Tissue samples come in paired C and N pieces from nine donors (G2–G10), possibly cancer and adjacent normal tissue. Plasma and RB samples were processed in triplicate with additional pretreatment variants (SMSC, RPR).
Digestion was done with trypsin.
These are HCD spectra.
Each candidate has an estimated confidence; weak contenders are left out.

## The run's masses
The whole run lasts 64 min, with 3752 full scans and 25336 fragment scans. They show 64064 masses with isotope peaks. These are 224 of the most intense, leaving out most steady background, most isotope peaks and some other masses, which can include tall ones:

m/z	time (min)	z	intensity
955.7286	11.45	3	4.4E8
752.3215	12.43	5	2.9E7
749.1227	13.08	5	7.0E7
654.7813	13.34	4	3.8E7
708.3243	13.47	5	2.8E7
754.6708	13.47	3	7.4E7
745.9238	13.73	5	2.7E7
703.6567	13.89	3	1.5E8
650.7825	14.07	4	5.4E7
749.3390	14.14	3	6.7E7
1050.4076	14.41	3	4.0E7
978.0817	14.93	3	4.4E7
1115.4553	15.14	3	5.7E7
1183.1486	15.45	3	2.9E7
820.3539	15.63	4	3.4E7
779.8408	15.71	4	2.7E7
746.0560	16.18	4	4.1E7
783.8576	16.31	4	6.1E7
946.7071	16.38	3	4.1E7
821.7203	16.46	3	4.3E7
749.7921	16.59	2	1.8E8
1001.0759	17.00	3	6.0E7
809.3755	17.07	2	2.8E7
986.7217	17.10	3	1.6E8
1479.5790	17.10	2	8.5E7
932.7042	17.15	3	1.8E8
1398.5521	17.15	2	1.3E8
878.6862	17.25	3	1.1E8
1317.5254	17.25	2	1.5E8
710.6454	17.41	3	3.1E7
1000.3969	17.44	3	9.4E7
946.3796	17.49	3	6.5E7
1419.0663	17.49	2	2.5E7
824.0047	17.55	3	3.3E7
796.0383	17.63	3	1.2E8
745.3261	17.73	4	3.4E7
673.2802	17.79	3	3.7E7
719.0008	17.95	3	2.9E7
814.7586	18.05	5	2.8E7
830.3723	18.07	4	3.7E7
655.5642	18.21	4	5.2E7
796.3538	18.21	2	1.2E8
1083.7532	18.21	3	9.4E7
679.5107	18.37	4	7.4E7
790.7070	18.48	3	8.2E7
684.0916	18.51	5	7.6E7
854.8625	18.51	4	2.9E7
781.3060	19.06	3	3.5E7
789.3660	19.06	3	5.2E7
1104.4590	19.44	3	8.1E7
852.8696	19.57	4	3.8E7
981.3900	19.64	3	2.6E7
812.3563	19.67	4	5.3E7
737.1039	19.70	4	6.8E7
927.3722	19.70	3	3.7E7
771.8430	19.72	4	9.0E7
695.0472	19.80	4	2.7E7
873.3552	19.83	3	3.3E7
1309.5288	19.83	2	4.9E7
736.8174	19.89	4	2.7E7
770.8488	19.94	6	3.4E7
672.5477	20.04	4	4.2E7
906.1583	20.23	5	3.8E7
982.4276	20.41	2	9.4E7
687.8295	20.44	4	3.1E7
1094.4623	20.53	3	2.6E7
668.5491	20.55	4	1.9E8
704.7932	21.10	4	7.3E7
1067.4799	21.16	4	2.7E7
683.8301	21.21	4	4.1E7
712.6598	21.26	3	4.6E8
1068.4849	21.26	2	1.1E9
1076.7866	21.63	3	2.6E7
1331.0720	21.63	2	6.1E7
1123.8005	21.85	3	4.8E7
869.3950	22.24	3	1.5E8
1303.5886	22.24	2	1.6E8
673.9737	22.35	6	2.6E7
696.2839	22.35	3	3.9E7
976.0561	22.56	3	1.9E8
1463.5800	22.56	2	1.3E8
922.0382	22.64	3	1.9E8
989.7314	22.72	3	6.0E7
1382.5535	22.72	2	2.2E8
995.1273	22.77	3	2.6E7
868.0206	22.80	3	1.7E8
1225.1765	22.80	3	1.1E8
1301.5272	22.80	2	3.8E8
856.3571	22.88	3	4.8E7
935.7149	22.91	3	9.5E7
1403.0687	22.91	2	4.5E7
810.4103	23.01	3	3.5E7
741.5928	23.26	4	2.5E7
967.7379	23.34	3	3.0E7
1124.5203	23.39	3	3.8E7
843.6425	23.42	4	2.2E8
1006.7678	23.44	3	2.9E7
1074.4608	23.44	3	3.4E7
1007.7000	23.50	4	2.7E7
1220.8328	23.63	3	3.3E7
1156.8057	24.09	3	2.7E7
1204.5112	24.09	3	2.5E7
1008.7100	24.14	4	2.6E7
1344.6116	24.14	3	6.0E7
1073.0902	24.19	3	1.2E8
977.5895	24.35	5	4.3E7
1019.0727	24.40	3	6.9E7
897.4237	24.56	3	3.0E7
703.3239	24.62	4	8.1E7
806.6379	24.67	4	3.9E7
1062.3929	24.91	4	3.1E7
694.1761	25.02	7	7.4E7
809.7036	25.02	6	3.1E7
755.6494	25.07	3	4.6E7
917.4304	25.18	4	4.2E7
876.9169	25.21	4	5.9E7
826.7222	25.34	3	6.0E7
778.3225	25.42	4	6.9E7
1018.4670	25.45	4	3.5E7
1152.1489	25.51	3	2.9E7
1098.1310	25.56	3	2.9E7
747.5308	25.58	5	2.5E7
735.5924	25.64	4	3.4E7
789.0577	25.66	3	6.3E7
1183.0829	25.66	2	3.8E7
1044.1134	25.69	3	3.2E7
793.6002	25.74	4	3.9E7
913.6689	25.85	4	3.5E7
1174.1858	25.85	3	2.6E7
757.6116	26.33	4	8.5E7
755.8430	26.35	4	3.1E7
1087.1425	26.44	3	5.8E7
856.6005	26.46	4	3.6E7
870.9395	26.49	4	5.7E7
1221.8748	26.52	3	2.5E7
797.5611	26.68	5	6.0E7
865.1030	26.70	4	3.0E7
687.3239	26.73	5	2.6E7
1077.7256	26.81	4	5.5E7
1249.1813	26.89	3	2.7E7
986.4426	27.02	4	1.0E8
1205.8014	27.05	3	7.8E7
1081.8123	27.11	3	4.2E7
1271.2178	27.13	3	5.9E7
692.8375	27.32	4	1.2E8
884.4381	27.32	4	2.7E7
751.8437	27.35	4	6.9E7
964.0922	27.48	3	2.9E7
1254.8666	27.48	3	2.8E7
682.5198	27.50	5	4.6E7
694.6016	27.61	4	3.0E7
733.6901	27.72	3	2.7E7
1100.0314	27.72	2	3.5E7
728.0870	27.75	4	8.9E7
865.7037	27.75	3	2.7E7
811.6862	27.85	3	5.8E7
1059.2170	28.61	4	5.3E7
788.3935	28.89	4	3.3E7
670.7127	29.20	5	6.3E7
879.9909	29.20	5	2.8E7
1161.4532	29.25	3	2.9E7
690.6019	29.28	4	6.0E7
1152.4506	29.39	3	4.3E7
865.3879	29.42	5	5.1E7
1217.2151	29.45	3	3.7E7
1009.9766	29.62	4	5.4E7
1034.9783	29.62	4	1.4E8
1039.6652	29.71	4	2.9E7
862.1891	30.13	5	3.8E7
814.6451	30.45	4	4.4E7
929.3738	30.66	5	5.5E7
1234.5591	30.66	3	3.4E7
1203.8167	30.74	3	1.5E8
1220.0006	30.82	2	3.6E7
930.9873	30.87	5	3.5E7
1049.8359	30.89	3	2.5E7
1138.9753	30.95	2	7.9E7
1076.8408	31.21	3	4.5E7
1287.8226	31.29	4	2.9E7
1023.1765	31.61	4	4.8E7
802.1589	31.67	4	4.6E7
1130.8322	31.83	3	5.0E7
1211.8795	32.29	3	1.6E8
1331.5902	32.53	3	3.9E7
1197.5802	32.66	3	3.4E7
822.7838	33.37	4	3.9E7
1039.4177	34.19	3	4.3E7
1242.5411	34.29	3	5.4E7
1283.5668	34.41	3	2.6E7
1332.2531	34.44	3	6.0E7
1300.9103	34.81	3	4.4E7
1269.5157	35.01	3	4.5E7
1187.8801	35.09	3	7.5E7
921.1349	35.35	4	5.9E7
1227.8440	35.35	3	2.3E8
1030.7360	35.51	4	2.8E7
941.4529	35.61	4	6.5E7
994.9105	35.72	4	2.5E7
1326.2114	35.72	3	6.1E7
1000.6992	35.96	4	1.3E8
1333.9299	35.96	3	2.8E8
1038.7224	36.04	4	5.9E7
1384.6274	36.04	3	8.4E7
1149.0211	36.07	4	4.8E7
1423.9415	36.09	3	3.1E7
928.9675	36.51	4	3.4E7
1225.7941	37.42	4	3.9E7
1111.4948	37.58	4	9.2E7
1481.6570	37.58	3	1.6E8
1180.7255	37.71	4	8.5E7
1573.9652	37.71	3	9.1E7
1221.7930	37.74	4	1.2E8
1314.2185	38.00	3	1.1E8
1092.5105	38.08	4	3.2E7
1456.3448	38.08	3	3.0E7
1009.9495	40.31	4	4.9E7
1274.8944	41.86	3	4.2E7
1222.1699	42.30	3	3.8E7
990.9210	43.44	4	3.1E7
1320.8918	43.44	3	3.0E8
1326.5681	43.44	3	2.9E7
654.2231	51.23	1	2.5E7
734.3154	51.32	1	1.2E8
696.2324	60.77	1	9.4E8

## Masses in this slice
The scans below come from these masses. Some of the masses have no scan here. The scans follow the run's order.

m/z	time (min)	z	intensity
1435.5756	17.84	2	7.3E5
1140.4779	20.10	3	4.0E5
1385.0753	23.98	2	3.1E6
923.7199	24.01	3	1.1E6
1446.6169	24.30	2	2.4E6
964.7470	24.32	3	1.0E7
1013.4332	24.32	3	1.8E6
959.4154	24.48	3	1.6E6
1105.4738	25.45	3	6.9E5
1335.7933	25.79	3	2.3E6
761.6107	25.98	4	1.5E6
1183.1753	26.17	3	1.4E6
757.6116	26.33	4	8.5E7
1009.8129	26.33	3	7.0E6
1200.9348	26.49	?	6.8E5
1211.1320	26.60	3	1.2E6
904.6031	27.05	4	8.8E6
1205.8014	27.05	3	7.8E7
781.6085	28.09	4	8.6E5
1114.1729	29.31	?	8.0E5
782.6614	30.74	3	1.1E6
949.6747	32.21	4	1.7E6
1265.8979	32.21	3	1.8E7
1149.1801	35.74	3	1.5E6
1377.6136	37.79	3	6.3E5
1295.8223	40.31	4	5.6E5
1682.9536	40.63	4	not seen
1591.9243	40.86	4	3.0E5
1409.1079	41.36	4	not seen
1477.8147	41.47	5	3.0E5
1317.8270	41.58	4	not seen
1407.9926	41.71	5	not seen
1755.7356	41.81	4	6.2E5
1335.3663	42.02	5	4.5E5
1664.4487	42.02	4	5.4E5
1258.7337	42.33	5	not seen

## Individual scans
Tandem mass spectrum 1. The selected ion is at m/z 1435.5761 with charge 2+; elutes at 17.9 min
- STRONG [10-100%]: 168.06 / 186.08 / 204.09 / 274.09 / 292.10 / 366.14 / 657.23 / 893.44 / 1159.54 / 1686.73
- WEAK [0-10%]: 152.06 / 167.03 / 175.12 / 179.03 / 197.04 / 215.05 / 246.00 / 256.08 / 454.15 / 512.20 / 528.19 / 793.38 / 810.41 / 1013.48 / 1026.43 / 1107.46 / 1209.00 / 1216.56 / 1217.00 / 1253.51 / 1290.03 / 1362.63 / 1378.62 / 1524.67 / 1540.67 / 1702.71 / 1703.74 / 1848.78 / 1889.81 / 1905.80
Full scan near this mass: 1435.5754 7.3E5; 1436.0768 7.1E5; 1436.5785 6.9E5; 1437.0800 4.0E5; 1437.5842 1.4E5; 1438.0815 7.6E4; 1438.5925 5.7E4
Leading candidate: unassigned

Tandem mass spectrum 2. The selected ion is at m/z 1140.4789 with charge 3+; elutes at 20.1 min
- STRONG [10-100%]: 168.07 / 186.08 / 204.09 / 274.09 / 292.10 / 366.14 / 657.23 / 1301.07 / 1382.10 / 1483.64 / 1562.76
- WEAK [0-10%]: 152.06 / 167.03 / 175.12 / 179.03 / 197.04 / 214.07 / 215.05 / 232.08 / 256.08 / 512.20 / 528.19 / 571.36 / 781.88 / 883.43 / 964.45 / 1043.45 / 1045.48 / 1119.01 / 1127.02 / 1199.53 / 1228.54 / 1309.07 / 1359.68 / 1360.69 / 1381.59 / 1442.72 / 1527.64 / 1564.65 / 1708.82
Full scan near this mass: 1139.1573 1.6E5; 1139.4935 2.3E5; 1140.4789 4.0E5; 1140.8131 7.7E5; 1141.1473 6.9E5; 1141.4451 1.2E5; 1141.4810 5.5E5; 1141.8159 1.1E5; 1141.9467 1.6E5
Leading candidate: unassigned

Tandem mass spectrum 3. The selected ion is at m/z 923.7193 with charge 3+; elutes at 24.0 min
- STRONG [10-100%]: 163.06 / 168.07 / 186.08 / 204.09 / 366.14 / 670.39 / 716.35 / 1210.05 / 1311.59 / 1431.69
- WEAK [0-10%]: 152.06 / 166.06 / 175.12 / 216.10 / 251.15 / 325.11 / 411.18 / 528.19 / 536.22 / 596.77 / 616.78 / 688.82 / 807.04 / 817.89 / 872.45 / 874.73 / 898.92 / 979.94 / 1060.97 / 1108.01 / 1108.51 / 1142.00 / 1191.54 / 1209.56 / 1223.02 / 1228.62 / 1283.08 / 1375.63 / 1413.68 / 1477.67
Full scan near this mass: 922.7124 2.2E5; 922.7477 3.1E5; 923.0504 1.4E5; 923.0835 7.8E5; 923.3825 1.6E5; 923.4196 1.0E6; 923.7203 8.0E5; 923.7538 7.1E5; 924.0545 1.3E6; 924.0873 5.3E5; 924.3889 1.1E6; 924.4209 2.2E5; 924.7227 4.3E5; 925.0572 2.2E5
Leading candidate: EN[Glycan:HexNAc2Hex7]ISDPTSPLR (90%)
Fragment assignments: ox HexNAc-2H2O = 168.07, y1 = 175.12, ox HexNAc-H2O = 186.08, ox HexNAc = 204.09, a2 = 216.10, ox HexHexNAc = 366.14, ox Hex2HexNAc = 528.19, y6 = 670.39, Y1++ = 716.35, Y2++ = 817.89, y8 = 872.45, Y3++ = 898.92, Y4++ = 979.94, Y5++ = 1060.97, Y0 = 1228.62, Y1 = 1431.69

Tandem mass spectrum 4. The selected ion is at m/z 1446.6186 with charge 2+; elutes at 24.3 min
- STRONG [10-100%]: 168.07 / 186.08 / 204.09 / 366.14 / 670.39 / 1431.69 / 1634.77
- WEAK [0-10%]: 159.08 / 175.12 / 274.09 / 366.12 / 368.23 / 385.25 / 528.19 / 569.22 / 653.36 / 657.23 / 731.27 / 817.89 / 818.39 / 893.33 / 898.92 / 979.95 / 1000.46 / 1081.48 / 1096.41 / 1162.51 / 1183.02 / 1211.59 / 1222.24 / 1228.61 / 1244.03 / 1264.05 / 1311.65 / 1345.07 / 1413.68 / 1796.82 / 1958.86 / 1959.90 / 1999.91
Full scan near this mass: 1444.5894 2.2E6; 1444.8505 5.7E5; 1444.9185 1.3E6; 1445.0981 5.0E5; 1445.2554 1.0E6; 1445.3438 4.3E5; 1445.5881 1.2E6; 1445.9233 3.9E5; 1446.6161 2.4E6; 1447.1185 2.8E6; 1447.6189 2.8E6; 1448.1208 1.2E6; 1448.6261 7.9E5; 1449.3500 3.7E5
Leading candidate: ENISDPTSPLR carrying about 1664 Da of N-glycan of unsettled composition (90%)
Fragment assignments: ox HexNAc-2H2O = 168.07, y1 = 175.12, ox HexNAc-H2O = 186.08, ox HexNAc = 204.09, ox HexHexNAc = 366.14, y3-NH3 = 368.23, y3 = 385.25, ox Hex2HexNAc = 528.19, y6-NH3 = 653.36, y6 = 670.39, Y2++ = 817.89, Y2++ isotope = 818.39, Y3++ = 898.92, Y4++ = 979.95, Y0 = 1228.61, Y1 = 1431.69, Y2 = 1634.77, Y3 = 1796.82, Y4 = 1958.86

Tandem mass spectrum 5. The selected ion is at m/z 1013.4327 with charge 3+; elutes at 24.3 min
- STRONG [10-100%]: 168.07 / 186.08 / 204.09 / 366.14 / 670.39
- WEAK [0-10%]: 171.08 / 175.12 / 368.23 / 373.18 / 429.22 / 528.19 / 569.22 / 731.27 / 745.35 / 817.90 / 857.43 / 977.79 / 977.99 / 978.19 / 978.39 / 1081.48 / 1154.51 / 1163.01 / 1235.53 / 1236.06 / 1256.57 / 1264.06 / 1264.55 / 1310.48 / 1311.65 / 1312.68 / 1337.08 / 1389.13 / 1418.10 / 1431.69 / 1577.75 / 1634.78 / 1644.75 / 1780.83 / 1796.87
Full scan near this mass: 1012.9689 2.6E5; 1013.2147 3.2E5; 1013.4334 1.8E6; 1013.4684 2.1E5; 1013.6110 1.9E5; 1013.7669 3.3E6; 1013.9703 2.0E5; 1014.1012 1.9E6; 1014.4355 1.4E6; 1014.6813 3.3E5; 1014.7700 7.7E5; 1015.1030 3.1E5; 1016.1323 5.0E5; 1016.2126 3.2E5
Leading candidate: EN[Glycan:HexNAc5Hex4Fuc1]ISDPTSPLR (90%)
Fragment assignments: ox HexNAc-2H2O = 168.07, y1 = 175.12, ox HexNAc-H2O = 186.08, ox HexNAc = 204.09, ox HexHexNAc = 366.14, y3-NH3 = 368.23, ox Hex2HexNAc = 528.19, y6 = 670.39, Y2++ = 817.90, Y1 = 1431.69, Y1+Fuc = 1577.75, Y2 = 1634.78, Y2+Fuc = 1780.83

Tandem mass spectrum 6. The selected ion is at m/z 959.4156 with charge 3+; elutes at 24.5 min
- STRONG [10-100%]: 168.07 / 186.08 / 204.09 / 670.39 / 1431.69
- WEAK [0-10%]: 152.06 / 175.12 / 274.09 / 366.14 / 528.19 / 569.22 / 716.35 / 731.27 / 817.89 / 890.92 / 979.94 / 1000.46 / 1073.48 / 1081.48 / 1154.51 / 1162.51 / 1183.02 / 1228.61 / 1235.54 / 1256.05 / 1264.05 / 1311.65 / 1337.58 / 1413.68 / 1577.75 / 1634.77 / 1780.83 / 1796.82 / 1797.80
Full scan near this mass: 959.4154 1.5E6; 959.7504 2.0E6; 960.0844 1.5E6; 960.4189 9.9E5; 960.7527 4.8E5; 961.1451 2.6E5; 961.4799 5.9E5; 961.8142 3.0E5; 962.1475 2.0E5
Leading candidate: EN[Glycan:HexNAc5Hex3Fuc1]ISDPTSPLR (90%)
Fragment assignments: ox HexNAc-2H2O = 168.07, y1 = 175.12, ox HexNAc-H2O = 186.08, ox HexNAc = 204.09, ox HexHexNAc = 366.14, ox Hex2HexNAc = 528.19, y6 = 670.39, Y1++ = 716.35, Y2++ = 817.89, Y2+Fuc++ = 890.92, Y4++ = 979.94, Y0 = 1228.61, Y1 = 1431.69, Y1+Fuc = 1577.75, Y2 = 1634.77, Y2+Fuc = 1780.83, Y3 = 1796.82

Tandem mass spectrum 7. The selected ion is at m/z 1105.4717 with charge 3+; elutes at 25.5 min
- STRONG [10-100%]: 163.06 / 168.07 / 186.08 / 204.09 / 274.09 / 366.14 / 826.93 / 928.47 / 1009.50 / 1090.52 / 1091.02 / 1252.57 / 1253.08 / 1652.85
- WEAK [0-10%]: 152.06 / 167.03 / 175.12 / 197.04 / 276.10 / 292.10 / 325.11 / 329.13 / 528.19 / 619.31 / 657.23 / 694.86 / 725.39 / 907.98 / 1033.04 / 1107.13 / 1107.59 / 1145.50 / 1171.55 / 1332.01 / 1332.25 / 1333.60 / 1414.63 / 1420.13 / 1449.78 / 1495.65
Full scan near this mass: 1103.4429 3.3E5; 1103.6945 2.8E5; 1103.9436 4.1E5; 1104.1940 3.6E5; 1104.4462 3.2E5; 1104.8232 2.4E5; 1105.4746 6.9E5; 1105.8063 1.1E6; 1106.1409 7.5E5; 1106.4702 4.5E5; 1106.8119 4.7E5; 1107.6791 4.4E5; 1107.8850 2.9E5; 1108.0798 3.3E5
Leading candidate: unknown

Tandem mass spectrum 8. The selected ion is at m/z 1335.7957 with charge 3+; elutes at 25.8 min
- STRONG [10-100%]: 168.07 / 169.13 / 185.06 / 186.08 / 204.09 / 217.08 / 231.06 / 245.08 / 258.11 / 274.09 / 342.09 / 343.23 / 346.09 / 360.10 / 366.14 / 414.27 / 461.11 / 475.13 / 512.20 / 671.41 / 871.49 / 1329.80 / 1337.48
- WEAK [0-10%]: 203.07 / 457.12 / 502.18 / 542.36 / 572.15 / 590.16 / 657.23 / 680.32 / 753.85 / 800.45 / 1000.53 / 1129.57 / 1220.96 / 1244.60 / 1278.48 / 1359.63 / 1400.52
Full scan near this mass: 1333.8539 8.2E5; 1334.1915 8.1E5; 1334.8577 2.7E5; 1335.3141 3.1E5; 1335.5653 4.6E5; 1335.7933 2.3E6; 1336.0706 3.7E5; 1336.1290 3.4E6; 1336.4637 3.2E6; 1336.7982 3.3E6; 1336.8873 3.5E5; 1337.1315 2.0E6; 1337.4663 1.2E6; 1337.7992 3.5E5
Leading candidate: AADEDDDDDDEEDDDEDDDDDDFDDEEAEEKAPVK (90%)
Fragment assignments: b3 = 258.11, DED-H2O internal = 342.09, y3 = 343.23, DDD internal = 346.09, DED internal = 360.10, y4 = 414.27, DDDD internal = 461.11, DEDD internal = 475.13, b5 = 502.18, y5 = 542.36, y6 = 671.41, y12++ = 680.32, y13++ = 753.85, y7 = 800.45, y8 = 871.49, y9 = 1000.53, y10 = 1129.57, y21++ = 1220.96, y11 = 1244.60, y22++ = 1278.48, precursor-H2O+++ = 1329.80, y12 = 1359.63, y24++ = 1400.52

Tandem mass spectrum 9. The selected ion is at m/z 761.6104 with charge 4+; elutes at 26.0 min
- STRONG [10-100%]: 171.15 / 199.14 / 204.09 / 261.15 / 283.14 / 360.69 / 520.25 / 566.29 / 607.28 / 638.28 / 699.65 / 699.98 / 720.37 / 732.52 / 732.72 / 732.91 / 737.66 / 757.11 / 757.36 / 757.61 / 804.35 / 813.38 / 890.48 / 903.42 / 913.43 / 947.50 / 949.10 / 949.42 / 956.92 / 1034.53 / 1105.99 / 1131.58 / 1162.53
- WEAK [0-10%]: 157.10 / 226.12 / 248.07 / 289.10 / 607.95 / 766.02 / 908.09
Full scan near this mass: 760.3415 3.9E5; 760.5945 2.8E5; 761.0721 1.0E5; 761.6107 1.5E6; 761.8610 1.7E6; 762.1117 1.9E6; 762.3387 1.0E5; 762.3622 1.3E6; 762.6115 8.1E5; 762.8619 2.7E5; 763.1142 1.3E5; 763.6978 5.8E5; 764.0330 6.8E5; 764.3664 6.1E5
Leading candidate: VVVC[Carbamidomethyl]QEHSC[Carbamidomethyl]KP[Oxidation]GQVC[Carbamidomethyl]QPSGGILSC[Carbamidomethyl]VNK (35%)
Fragment assignments: a2 = 171.15, b2 = 199.14, QP internal = 226.12, SC[Carbamidomethyl] internal = 248.07, y2 = 261.15, C[Carbamidomethyl]Q internal = 289.10, y6++ = 360.69, y4 = 520.25, y11++ = 566.29, y5 = 607.28, b16+++ = 638.28, b18+++ = 699.65, b18+++ isotope = 699.98, y6 = 720.37, b20+++ = 737.66, precursor-H2O++++ = 757.11, precursor-NH3++++ = 757.36, precursor-NH3++++ isotope = 757.61, y8 = 890.48, y9 = 947.50, y25+++ = 949.10, b16++ = 956.92, y10 = 1034.53, b20++ = 1105.99, y11 = 1131.58, b21++ = 1162.53

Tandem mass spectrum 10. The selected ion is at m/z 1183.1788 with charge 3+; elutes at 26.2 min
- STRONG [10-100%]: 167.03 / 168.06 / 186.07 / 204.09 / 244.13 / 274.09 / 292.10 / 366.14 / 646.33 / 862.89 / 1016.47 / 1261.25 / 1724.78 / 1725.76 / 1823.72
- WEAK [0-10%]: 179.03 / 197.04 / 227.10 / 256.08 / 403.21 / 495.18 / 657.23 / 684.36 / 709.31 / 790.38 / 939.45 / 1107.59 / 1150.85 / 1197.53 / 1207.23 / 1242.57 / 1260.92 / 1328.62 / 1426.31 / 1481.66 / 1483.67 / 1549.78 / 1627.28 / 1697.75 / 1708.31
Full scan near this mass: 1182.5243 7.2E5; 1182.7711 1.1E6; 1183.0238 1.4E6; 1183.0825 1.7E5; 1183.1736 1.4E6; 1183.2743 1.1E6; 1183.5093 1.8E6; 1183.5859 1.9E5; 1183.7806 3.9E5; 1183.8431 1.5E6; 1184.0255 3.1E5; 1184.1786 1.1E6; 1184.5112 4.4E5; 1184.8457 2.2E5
Leading candidate: RLEEGVAS[Phospho]DEEAEEAQPGSGPSPEPEGSPPAHPQ (90%)
Fragment assignments: y2-NH3 = 227.10, y2 = 244.13, PPAH internal = 403.21, y6 = 646.33, b6 = 684.36, y8 = 790.38, y18++ = 862.89, b9-H3PO4 = 939.45, y10 = 1016.47, b11-H3PO4 = 1197.53, y12 = 1242.57, y15 = 1483.67, y18 = 1724.78, b16 = 1823.72

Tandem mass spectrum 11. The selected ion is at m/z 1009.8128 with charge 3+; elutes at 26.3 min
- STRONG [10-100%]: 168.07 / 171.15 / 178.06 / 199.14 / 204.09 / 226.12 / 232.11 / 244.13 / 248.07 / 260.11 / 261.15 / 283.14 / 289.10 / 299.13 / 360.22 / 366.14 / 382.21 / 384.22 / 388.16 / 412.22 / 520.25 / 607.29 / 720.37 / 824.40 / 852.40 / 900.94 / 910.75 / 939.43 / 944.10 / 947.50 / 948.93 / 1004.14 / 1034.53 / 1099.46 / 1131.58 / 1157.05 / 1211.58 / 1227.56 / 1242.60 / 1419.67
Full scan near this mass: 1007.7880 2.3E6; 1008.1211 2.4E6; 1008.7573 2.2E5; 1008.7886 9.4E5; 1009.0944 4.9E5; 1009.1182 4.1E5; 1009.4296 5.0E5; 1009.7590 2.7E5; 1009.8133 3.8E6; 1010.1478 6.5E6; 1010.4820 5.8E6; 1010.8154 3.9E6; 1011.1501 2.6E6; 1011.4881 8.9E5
Leading candidate: VVVC[Carbamidomethyl]QEHSC[Carbamidomethyl]KPGQVC[Carbamidomethyl]QPSGGILSC[Carbamidomethyl]VNK (99%)
Fragment assignments: a2 = 171.15, b2 = 199.14, QP internal = 226.12, VC[Carbamidomethyl]-CO internal = 232.11, y2-NH3 = 244.13, SC[Carbamidomethyl] internal = 248.07, VC[Carbamidomethyl] internal = 260.11, y2 = 261.15, PGQ internal = 283.14, C[Carbamidomethyl]Q internal = 289.10, PSGG internal = 299.13, y3 = 360.22, PGQV internal = 382.21, VC[Carbamidomethyl]Q internal = 388.16, PSGGI internal = 412.22, y4 = 520.25, y5 = 607.29, y6 = 720.37, a7 = 824.40, b7 = 852.40, y17++ = 900.94, y24+++ = 910.75, b8 = 939.43, y9 = 947.50, b16++ = 948.93, precursor-NH3+++ = 1004.14, y10 = 1034.53, b9 = 1099.46, y11 = 1131.58, y21++ = 1157.05, b10 = 1227.56, y12-NH3 = 1242.60, y13 = 1419.67

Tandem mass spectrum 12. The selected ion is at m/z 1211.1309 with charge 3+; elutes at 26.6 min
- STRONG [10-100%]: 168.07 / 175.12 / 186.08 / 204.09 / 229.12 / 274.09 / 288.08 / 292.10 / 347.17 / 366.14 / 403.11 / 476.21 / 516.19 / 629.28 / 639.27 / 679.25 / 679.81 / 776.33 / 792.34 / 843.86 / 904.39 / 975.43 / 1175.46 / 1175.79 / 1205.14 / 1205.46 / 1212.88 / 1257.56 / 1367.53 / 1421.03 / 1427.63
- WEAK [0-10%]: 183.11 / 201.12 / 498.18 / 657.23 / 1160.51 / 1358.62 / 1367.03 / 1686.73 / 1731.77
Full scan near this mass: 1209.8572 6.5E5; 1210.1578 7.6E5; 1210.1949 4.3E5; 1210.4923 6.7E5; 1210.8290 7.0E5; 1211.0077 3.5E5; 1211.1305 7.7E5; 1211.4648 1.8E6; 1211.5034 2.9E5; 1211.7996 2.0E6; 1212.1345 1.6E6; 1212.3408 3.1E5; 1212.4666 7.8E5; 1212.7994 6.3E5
Leading candidate: not identified

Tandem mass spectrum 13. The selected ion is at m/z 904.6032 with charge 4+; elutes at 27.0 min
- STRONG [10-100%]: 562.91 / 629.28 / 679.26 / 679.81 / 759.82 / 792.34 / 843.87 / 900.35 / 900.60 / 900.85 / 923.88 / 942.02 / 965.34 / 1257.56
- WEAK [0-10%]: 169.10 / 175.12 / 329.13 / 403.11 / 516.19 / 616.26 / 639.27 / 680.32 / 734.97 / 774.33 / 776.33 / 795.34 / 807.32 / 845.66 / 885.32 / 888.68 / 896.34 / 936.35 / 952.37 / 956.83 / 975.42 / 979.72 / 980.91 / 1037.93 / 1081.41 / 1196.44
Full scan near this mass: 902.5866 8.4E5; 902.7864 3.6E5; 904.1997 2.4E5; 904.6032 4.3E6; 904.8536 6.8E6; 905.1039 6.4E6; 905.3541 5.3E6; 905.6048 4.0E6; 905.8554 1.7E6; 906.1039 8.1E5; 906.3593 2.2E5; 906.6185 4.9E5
Leading candidate: LDDGDYLC[Carbamidomethyl]EDGC[Carbamidomethyl]QNNC[Carbamidomethyl]PAC[Carbamidomethyl]TPGQAQHYEGDR (99%)
Fragment assignments: PA internal = 169.10, y1 = 175.12, C[Carbamidomethyl]PA internal = 329.13, DDGD internal = 403.11, b5 = 516.19, y15+++ = 562.91, y16+++ = 616.26, y11++ = 629.28, y5 = 639.27, b6 = 679.26, y12++ = 679.81, y19+++ = 734.97, y13++ = 759.82, b7-H2O = 774.33, y6 = 776.33, b7 = 792.34, y14++ = 795.34, y21+++ = 807.32, y15++ = 843.87, y22+++ = 845.66, y23+++ = 888.68, precursor-NH3++++ = 900.35, precursor-NH3++++ isotope = 900.60, precursor-NH3++++ 2nd isotope = 900.85, y16++ = 923.88, y24+++ = 942.02, b8 = 952.37, y8 = 975.42, y25+++ = 979.72, y17++ = 980.91, y18++ = 1037.93, b9 = 1081.41, b10 = 1196.44, y11 = 1257.56

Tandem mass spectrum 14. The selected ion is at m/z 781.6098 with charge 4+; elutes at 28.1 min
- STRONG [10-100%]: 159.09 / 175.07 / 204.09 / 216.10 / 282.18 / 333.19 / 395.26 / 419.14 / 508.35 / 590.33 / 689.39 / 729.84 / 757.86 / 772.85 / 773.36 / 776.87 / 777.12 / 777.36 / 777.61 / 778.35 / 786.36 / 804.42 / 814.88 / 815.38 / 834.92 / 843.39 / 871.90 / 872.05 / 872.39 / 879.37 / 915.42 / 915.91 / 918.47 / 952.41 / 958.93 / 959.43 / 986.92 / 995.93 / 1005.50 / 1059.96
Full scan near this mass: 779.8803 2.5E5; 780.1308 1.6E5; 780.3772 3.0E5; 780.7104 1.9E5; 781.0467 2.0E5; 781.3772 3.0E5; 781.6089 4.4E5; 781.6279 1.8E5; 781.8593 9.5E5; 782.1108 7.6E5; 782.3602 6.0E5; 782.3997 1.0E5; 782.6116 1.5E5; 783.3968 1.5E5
Leading candidate: SSEDLKPC[Carbamidomethyl]DTSSTHTGSISQSNDVSGIWK (90%)
Fragment assignments: W immonium = 159.09, b2 = 175.07, y2 = 333.19, b4 = 419.14, y5 = 590.33, y6 = 689.39, y7 = 804.42, y8 = 918.47, b18++ = 952.41, b19-H2O++ = 986.92, b19++ = 995.93, y9 = 1005.50, b20++ = 1059.96

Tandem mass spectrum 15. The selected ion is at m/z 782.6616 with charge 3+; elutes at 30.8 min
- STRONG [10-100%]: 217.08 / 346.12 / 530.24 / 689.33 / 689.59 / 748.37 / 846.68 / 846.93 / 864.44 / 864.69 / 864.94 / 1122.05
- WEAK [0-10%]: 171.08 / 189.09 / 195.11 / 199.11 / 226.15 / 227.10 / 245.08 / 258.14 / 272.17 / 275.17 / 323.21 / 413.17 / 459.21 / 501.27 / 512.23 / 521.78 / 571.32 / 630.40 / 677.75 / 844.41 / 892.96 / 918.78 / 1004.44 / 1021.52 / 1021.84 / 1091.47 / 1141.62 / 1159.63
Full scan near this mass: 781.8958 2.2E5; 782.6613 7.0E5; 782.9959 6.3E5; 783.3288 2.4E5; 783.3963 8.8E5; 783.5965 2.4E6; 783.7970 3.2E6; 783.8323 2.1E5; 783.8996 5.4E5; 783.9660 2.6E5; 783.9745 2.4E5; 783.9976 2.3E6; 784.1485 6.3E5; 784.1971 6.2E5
Leading candidate: TGSC[Carbamidomethyl]C[Carbamidomethyl]GPTFSSLSC[Carbamidomethyl]GGGC[Carbamidomethyl]LQPR (60%)
Fragment assignments: y2 = 272.17, y8 = 844.41, y9 = 1004.44, y10 = 1091.47

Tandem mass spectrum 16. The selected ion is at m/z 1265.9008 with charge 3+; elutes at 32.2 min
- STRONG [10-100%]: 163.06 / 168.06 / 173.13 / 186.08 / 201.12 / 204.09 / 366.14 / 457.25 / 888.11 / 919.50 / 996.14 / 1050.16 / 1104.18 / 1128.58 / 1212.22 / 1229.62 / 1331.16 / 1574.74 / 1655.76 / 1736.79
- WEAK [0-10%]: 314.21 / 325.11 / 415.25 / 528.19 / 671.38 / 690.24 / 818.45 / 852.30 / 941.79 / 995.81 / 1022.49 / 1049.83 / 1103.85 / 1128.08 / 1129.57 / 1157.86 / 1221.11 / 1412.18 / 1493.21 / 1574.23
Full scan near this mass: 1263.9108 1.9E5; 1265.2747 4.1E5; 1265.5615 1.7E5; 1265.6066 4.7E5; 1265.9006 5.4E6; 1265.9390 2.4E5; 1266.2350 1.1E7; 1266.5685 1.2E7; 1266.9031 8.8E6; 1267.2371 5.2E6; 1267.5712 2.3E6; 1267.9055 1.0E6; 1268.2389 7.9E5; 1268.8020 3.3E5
Leading candidate: TVLTPATNHMGN[Glycan:HexNAc2Hex7]VTFTIPANR (90%)
Fragment assignments: ox HexNAc-2H2O = 168.06, a2 = 173.13, ox HexNAc-H2O = 186.08, b2 = 201.12, ox HexNAc = 204.09, b3 = 314.21, ox HexHexNAc = 366.14, b4 = 415.25, y4 = 457.25, ox Hex2HexNAc = 528.19, y6 = 671.38, y7 = 818.45, y8 = 919.50, Y3+++ = 941.79, Y4+++ = 995.81, Y4+++ isotope = 996.14, Y5+++ = 1049.83, Y5+++ isotope = 1050.16, Y0++ = 1128.08, Y0++ isotope = 1128.58, Y1++ = 1229.62, Y2++ = 1331.16, Y3++ = 1412.18, Y4++ = 1493.21, Y5++ = 1574.23, Y5++ isotope = 1574.74

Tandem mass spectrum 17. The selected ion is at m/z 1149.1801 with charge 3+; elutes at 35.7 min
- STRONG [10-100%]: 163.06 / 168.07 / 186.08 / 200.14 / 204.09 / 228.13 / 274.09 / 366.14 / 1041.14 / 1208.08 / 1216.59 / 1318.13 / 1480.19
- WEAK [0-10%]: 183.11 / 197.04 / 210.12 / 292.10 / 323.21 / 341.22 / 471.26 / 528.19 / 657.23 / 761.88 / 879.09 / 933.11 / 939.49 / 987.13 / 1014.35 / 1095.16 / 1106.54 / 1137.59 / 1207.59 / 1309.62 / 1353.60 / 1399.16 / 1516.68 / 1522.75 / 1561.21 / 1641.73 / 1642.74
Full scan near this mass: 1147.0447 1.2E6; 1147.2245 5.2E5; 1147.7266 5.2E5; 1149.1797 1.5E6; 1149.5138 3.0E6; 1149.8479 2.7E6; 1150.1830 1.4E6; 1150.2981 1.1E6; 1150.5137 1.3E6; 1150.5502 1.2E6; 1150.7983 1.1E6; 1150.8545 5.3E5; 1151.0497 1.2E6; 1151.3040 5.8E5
Leading candidate: no peptide assigned

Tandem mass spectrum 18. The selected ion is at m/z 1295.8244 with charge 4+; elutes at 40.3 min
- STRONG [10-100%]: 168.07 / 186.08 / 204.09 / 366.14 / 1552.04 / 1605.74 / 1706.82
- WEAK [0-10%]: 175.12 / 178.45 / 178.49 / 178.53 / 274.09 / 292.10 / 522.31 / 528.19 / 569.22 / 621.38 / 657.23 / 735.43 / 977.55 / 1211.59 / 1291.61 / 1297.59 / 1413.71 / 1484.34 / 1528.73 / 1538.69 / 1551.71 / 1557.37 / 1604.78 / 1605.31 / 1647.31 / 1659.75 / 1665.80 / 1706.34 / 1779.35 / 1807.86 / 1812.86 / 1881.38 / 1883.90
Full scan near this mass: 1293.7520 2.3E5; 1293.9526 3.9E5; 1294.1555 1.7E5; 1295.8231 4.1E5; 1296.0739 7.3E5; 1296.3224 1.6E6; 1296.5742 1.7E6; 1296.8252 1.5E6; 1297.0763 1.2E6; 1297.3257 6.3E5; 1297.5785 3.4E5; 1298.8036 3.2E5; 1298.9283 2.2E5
Leading candidate: INGTQIC[Carbamidomethyl]PNDLVAFHDFSSDLENVPHLR, glycosylated (about 1972 Da of glycan, composition uncertain) (90%)
Fragment assignments: ox HexNAc-2H2O = 168.07, y1 = 175.12, ox HexNAc-H2O = 186.08, ox HexNAc = 204.09, ox HexHexNAc = 366.14, y4 = 522.31, ox Hex2HexNAc = 528.19, y5 = 621.38, y6 = 735.43, y8 = 977.55, y21++ = 1211.59, y22++ = 1291.61, y12 = 1413.71, y13 = 1528.73, Y0++ = 1604.78, y14 = 1665.80, Y1+Fuc++ = 1779.35, Y2++ = 1807.86, y15 = 1812.86, y16 = 1883.90

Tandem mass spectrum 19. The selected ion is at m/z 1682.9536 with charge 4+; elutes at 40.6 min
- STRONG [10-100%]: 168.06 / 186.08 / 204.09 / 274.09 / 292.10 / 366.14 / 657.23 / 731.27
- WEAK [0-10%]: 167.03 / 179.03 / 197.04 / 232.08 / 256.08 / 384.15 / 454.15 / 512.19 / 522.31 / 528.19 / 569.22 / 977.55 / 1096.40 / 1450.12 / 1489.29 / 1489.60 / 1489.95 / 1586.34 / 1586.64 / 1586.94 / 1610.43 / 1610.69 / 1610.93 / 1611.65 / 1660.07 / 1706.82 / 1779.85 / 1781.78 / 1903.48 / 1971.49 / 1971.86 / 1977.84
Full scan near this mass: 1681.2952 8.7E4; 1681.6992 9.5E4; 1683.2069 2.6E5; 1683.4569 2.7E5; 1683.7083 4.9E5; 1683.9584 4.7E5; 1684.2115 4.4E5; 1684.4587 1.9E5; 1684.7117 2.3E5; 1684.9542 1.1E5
Leading candidate: unassigned

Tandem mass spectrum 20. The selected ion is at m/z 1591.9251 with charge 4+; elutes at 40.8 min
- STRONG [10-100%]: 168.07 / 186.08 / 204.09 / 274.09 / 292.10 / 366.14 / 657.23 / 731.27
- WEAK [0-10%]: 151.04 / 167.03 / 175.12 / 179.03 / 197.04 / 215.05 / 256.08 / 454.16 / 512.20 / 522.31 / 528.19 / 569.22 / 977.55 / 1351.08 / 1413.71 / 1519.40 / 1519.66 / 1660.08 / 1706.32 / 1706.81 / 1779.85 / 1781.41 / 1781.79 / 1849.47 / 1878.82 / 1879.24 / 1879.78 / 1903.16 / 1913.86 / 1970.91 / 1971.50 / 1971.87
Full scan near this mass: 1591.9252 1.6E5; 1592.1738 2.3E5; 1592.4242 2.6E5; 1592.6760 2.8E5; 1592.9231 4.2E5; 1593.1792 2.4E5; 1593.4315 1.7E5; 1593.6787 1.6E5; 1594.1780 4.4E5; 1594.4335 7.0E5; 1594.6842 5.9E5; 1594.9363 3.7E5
Leading candidate: unassigned

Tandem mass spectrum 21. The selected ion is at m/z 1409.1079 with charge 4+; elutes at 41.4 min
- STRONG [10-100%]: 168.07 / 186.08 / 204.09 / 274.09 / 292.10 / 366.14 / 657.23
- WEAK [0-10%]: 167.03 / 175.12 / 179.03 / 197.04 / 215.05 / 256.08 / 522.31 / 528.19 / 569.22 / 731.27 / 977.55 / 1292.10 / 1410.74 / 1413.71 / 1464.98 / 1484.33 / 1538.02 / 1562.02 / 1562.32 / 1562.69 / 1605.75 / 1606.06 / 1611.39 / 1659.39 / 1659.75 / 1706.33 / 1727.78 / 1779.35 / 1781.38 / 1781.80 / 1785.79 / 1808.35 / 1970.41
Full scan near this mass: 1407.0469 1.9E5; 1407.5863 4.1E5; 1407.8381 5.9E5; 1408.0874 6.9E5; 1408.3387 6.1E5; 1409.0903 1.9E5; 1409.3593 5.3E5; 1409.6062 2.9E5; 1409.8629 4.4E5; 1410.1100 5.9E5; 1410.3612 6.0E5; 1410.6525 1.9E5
Leading candidate: no peptide assigned

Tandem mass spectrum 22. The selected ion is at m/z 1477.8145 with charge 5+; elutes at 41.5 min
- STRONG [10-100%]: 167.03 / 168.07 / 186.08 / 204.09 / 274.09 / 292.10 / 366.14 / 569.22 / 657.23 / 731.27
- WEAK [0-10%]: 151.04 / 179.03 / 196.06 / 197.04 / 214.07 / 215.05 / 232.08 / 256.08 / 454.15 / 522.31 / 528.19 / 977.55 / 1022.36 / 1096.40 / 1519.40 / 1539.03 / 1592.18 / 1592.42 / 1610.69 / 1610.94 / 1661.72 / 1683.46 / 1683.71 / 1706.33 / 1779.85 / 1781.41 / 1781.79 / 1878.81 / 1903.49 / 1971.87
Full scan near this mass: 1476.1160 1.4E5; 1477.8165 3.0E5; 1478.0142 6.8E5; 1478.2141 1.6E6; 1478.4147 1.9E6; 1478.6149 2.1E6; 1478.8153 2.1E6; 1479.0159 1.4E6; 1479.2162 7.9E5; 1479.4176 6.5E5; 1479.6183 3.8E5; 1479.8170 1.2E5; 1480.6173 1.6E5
Leading candidate: unassigned

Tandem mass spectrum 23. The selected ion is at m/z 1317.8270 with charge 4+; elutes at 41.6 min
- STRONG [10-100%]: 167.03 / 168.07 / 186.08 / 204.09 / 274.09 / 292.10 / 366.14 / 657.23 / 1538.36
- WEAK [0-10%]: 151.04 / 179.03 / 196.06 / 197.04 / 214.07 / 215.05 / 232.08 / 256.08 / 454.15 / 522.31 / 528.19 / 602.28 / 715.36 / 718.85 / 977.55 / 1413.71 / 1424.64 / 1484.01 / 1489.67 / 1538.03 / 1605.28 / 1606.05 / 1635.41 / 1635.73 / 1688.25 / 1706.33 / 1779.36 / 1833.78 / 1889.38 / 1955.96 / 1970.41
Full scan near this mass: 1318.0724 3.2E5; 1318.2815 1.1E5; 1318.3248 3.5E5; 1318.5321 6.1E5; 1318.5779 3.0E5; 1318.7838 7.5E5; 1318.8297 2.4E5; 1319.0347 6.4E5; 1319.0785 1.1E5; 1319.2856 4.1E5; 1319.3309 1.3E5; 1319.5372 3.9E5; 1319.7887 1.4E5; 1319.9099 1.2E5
Leading candidate: no reliable match

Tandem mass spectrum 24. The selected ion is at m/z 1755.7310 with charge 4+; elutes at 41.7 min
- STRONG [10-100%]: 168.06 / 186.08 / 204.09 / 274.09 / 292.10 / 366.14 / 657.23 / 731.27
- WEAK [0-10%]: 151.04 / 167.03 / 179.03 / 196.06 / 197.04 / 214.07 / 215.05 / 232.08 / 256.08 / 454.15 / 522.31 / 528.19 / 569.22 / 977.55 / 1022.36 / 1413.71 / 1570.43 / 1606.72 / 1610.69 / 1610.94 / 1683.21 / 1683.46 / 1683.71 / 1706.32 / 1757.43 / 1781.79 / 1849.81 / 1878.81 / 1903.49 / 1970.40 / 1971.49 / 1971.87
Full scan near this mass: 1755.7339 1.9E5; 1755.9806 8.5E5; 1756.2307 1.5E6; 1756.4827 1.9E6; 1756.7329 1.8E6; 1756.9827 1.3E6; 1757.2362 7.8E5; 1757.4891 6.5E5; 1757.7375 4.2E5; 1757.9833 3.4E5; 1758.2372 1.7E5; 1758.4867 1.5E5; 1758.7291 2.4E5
Leading candidate: no confident match

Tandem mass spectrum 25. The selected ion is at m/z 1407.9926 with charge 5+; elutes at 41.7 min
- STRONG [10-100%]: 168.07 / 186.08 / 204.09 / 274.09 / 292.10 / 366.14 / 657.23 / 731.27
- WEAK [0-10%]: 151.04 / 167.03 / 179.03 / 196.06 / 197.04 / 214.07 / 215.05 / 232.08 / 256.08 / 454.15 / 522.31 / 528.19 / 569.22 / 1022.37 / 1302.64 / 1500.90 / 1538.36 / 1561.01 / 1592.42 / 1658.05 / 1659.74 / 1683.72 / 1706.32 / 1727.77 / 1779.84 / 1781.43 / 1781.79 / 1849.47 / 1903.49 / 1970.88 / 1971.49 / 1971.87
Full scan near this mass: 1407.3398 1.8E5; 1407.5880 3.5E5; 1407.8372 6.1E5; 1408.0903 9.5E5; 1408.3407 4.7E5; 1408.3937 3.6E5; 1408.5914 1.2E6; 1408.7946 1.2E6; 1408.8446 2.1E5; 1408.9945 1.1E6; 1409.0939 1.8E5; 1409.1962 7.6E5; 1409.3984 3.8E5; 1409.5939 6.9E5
Leading candidate: unidentified

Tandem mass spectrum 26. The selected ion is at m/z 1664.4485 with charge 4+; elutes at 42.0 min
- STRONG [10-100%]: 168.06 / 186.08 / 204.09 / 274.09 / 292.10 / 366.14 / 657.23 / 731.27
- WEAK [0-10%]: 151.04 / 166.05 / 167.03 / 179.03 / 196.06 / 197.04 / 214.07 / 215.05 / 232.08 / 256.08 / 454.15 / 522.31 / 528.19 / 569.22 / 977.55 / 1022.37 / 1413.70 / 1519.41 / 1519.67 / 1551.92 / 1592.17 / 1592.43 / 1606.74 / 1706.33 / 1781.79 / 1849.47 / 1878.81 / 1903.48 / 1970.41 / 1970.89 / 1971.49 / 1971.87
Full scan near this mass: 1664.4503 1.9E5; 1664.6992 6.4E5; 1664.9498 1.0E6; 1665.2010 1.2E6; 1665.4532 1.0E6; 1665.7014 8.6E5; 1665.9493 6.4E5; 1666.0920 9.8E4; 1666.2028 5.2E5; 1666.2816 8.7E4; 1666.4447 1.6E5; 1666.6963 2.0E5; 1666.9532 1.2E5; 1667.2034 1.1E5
Leading candidate: none found

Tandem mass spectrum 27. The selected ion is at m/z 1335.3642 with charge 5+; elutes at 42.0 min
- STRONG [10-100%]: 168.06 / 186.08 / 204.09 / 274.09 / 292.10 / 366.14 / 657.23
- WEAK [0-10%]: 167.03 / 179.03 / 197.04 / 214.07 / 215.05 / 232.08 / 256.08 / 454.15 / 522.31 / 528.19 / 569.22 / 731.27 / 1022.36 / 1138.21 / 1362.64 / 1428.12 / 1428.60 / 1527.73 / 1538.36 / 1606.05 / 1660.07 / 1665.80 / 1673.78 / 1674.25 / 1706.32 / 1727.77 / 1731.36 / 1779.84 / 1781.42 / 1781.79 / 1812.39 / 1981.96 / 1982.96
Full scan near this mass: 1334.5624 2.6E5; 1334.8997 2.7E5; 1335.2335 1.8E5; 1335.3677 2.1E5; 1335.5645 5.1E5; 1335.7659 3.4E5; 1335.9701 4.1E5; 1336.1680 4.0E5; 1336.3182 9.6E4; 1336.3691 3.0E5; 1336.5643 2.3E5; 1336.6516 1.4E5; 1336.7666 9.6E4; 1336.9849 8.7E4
Leading candidate: unidentified

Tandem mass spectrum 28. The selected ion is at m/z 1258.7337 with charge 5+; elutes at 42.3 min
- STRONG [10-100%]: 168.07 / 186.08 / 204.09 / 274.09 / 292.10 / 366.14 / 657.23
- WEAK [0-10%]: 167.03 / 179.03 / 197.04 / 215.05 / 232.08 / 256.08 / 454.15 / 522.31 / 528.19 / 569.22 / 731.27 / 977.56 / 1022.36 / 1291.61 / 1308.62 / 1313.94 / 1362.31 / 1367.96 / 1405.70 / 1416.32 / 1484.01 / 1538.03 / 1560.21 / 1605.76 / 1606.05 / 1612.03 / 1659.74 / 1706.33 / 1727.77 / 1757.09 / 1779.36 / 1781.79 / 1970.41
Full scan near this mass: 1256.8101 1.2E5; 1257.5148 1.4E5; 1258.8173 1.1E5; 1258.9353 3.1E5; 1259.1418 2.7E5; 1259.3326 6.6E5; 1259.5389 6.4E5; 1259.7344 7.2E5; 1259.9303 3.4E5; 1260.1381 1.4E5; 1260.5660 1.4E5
Leading candidate: no peptide assigned

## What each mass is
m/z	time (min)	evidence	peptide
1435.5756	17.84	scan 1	no label
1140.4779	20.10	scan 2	no label
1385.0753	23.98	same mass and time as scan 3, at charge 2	EN[Glycan:HexNAc2Hex7]ISDPTSPLR
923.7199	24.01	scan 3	EN[Glycan:HexNAc2Hex7]ISDPTSPLR
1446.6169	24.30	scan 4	ENISDPTSPLR, glycosylated (about 1664 Da of glycan, composition uncertain)
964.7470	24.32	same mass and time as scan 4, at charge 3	ENISDPTSPLR with an N-glycan of about 1664 Da, composition not settled
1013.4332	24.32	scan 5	EN[Glycan:HexNAc5Hex4Fuc1]ISDPTSPLR
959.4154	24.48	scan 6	EN[Glycan:HexNAc5Hex3Fuc1]ISDPTSPLR
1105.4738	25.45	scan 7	no label
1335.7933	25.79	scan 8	AADEDDDDDDEEDDDEDDDDDDFDDEEAEEKAPVK
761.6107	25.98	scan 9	VVVC[Carbamidomethyl]QEHSC[Carbamidomethyl]KP[Oxidation]GQVC[Carbamidomethyl]QPSGGILSC[Carbamidomethyl]VNK (only a guess)
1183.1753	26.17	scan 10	RLEEGVAS[Phospho]DEEAEEAQPGSGPSPEPEGSPPAHPQ
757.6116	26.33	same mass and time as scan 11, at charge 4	VVVC[Carbamidomethyl]QEHSC[Carbamidomethyl]KPGQVC[Carbamidomethyl]QPSGGILSC[Carbamidomethyl]VNK
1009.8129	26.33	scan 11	VVVC[Carbamidomethyl]QEHSC[Carbamidomethyl]KPGQVC[Carbamidomethyl]QPSGGILSC[Carbamidomethyl]VNK
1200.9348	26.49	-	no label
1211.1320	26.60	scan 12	no label
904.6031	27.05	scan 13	LDDGDYLC[Carbamidomethyl]EDGC[Carbamidomethyl]QNNC[Carbamidomethyl]PAC[Carbamidomethyl]TPGQAQHYEGDR
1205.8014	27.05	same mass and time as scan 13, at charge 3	LDDGDYLC[Carbamidomethyl]EDGC[Carbamidomethyl]QNNC[Carbamidomethyl]PAC[Carbamidomethyl]TPGQAQHYEGDR
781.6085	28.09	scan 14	SSEDLKPC[Carbamidomethyl]DTSSTHTGSISQSNDVSGIWK
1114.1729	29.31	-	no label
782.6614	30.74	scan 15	TGSC[Carbamidomethyl]C[Carbamidomethyl]GPTFSSLSC[Carbamidomethyl]GGGC[Carbamidomethyl]LQPR (uncertain)
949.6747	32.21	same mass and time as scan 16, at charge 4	TVLTPATNHMGN[Glycan:HexNAc2Hex7]VTFTIPANR
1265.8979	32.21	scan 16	TVLTPATNHMGN[Glycan:HexNAc2Hex7]VTFTIPANR
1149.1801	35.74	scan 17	no label
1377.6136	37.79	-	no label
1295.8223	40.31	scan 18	INGTQIC[Carbamidomethyl]PNDLVAFHDFSSDLENVPHLR plus an N-glycan near 1972 Da; its composition is open
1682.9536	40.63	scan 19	no label
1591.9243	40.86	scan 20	no label
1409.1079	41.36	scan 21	no label
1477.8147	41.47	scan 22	no label
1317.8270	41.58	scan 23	no label
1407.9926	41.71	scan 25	no label
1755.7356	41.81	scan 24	no label
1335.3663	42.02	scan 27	no label
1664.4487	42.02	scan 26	no label
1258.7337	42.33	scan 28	no label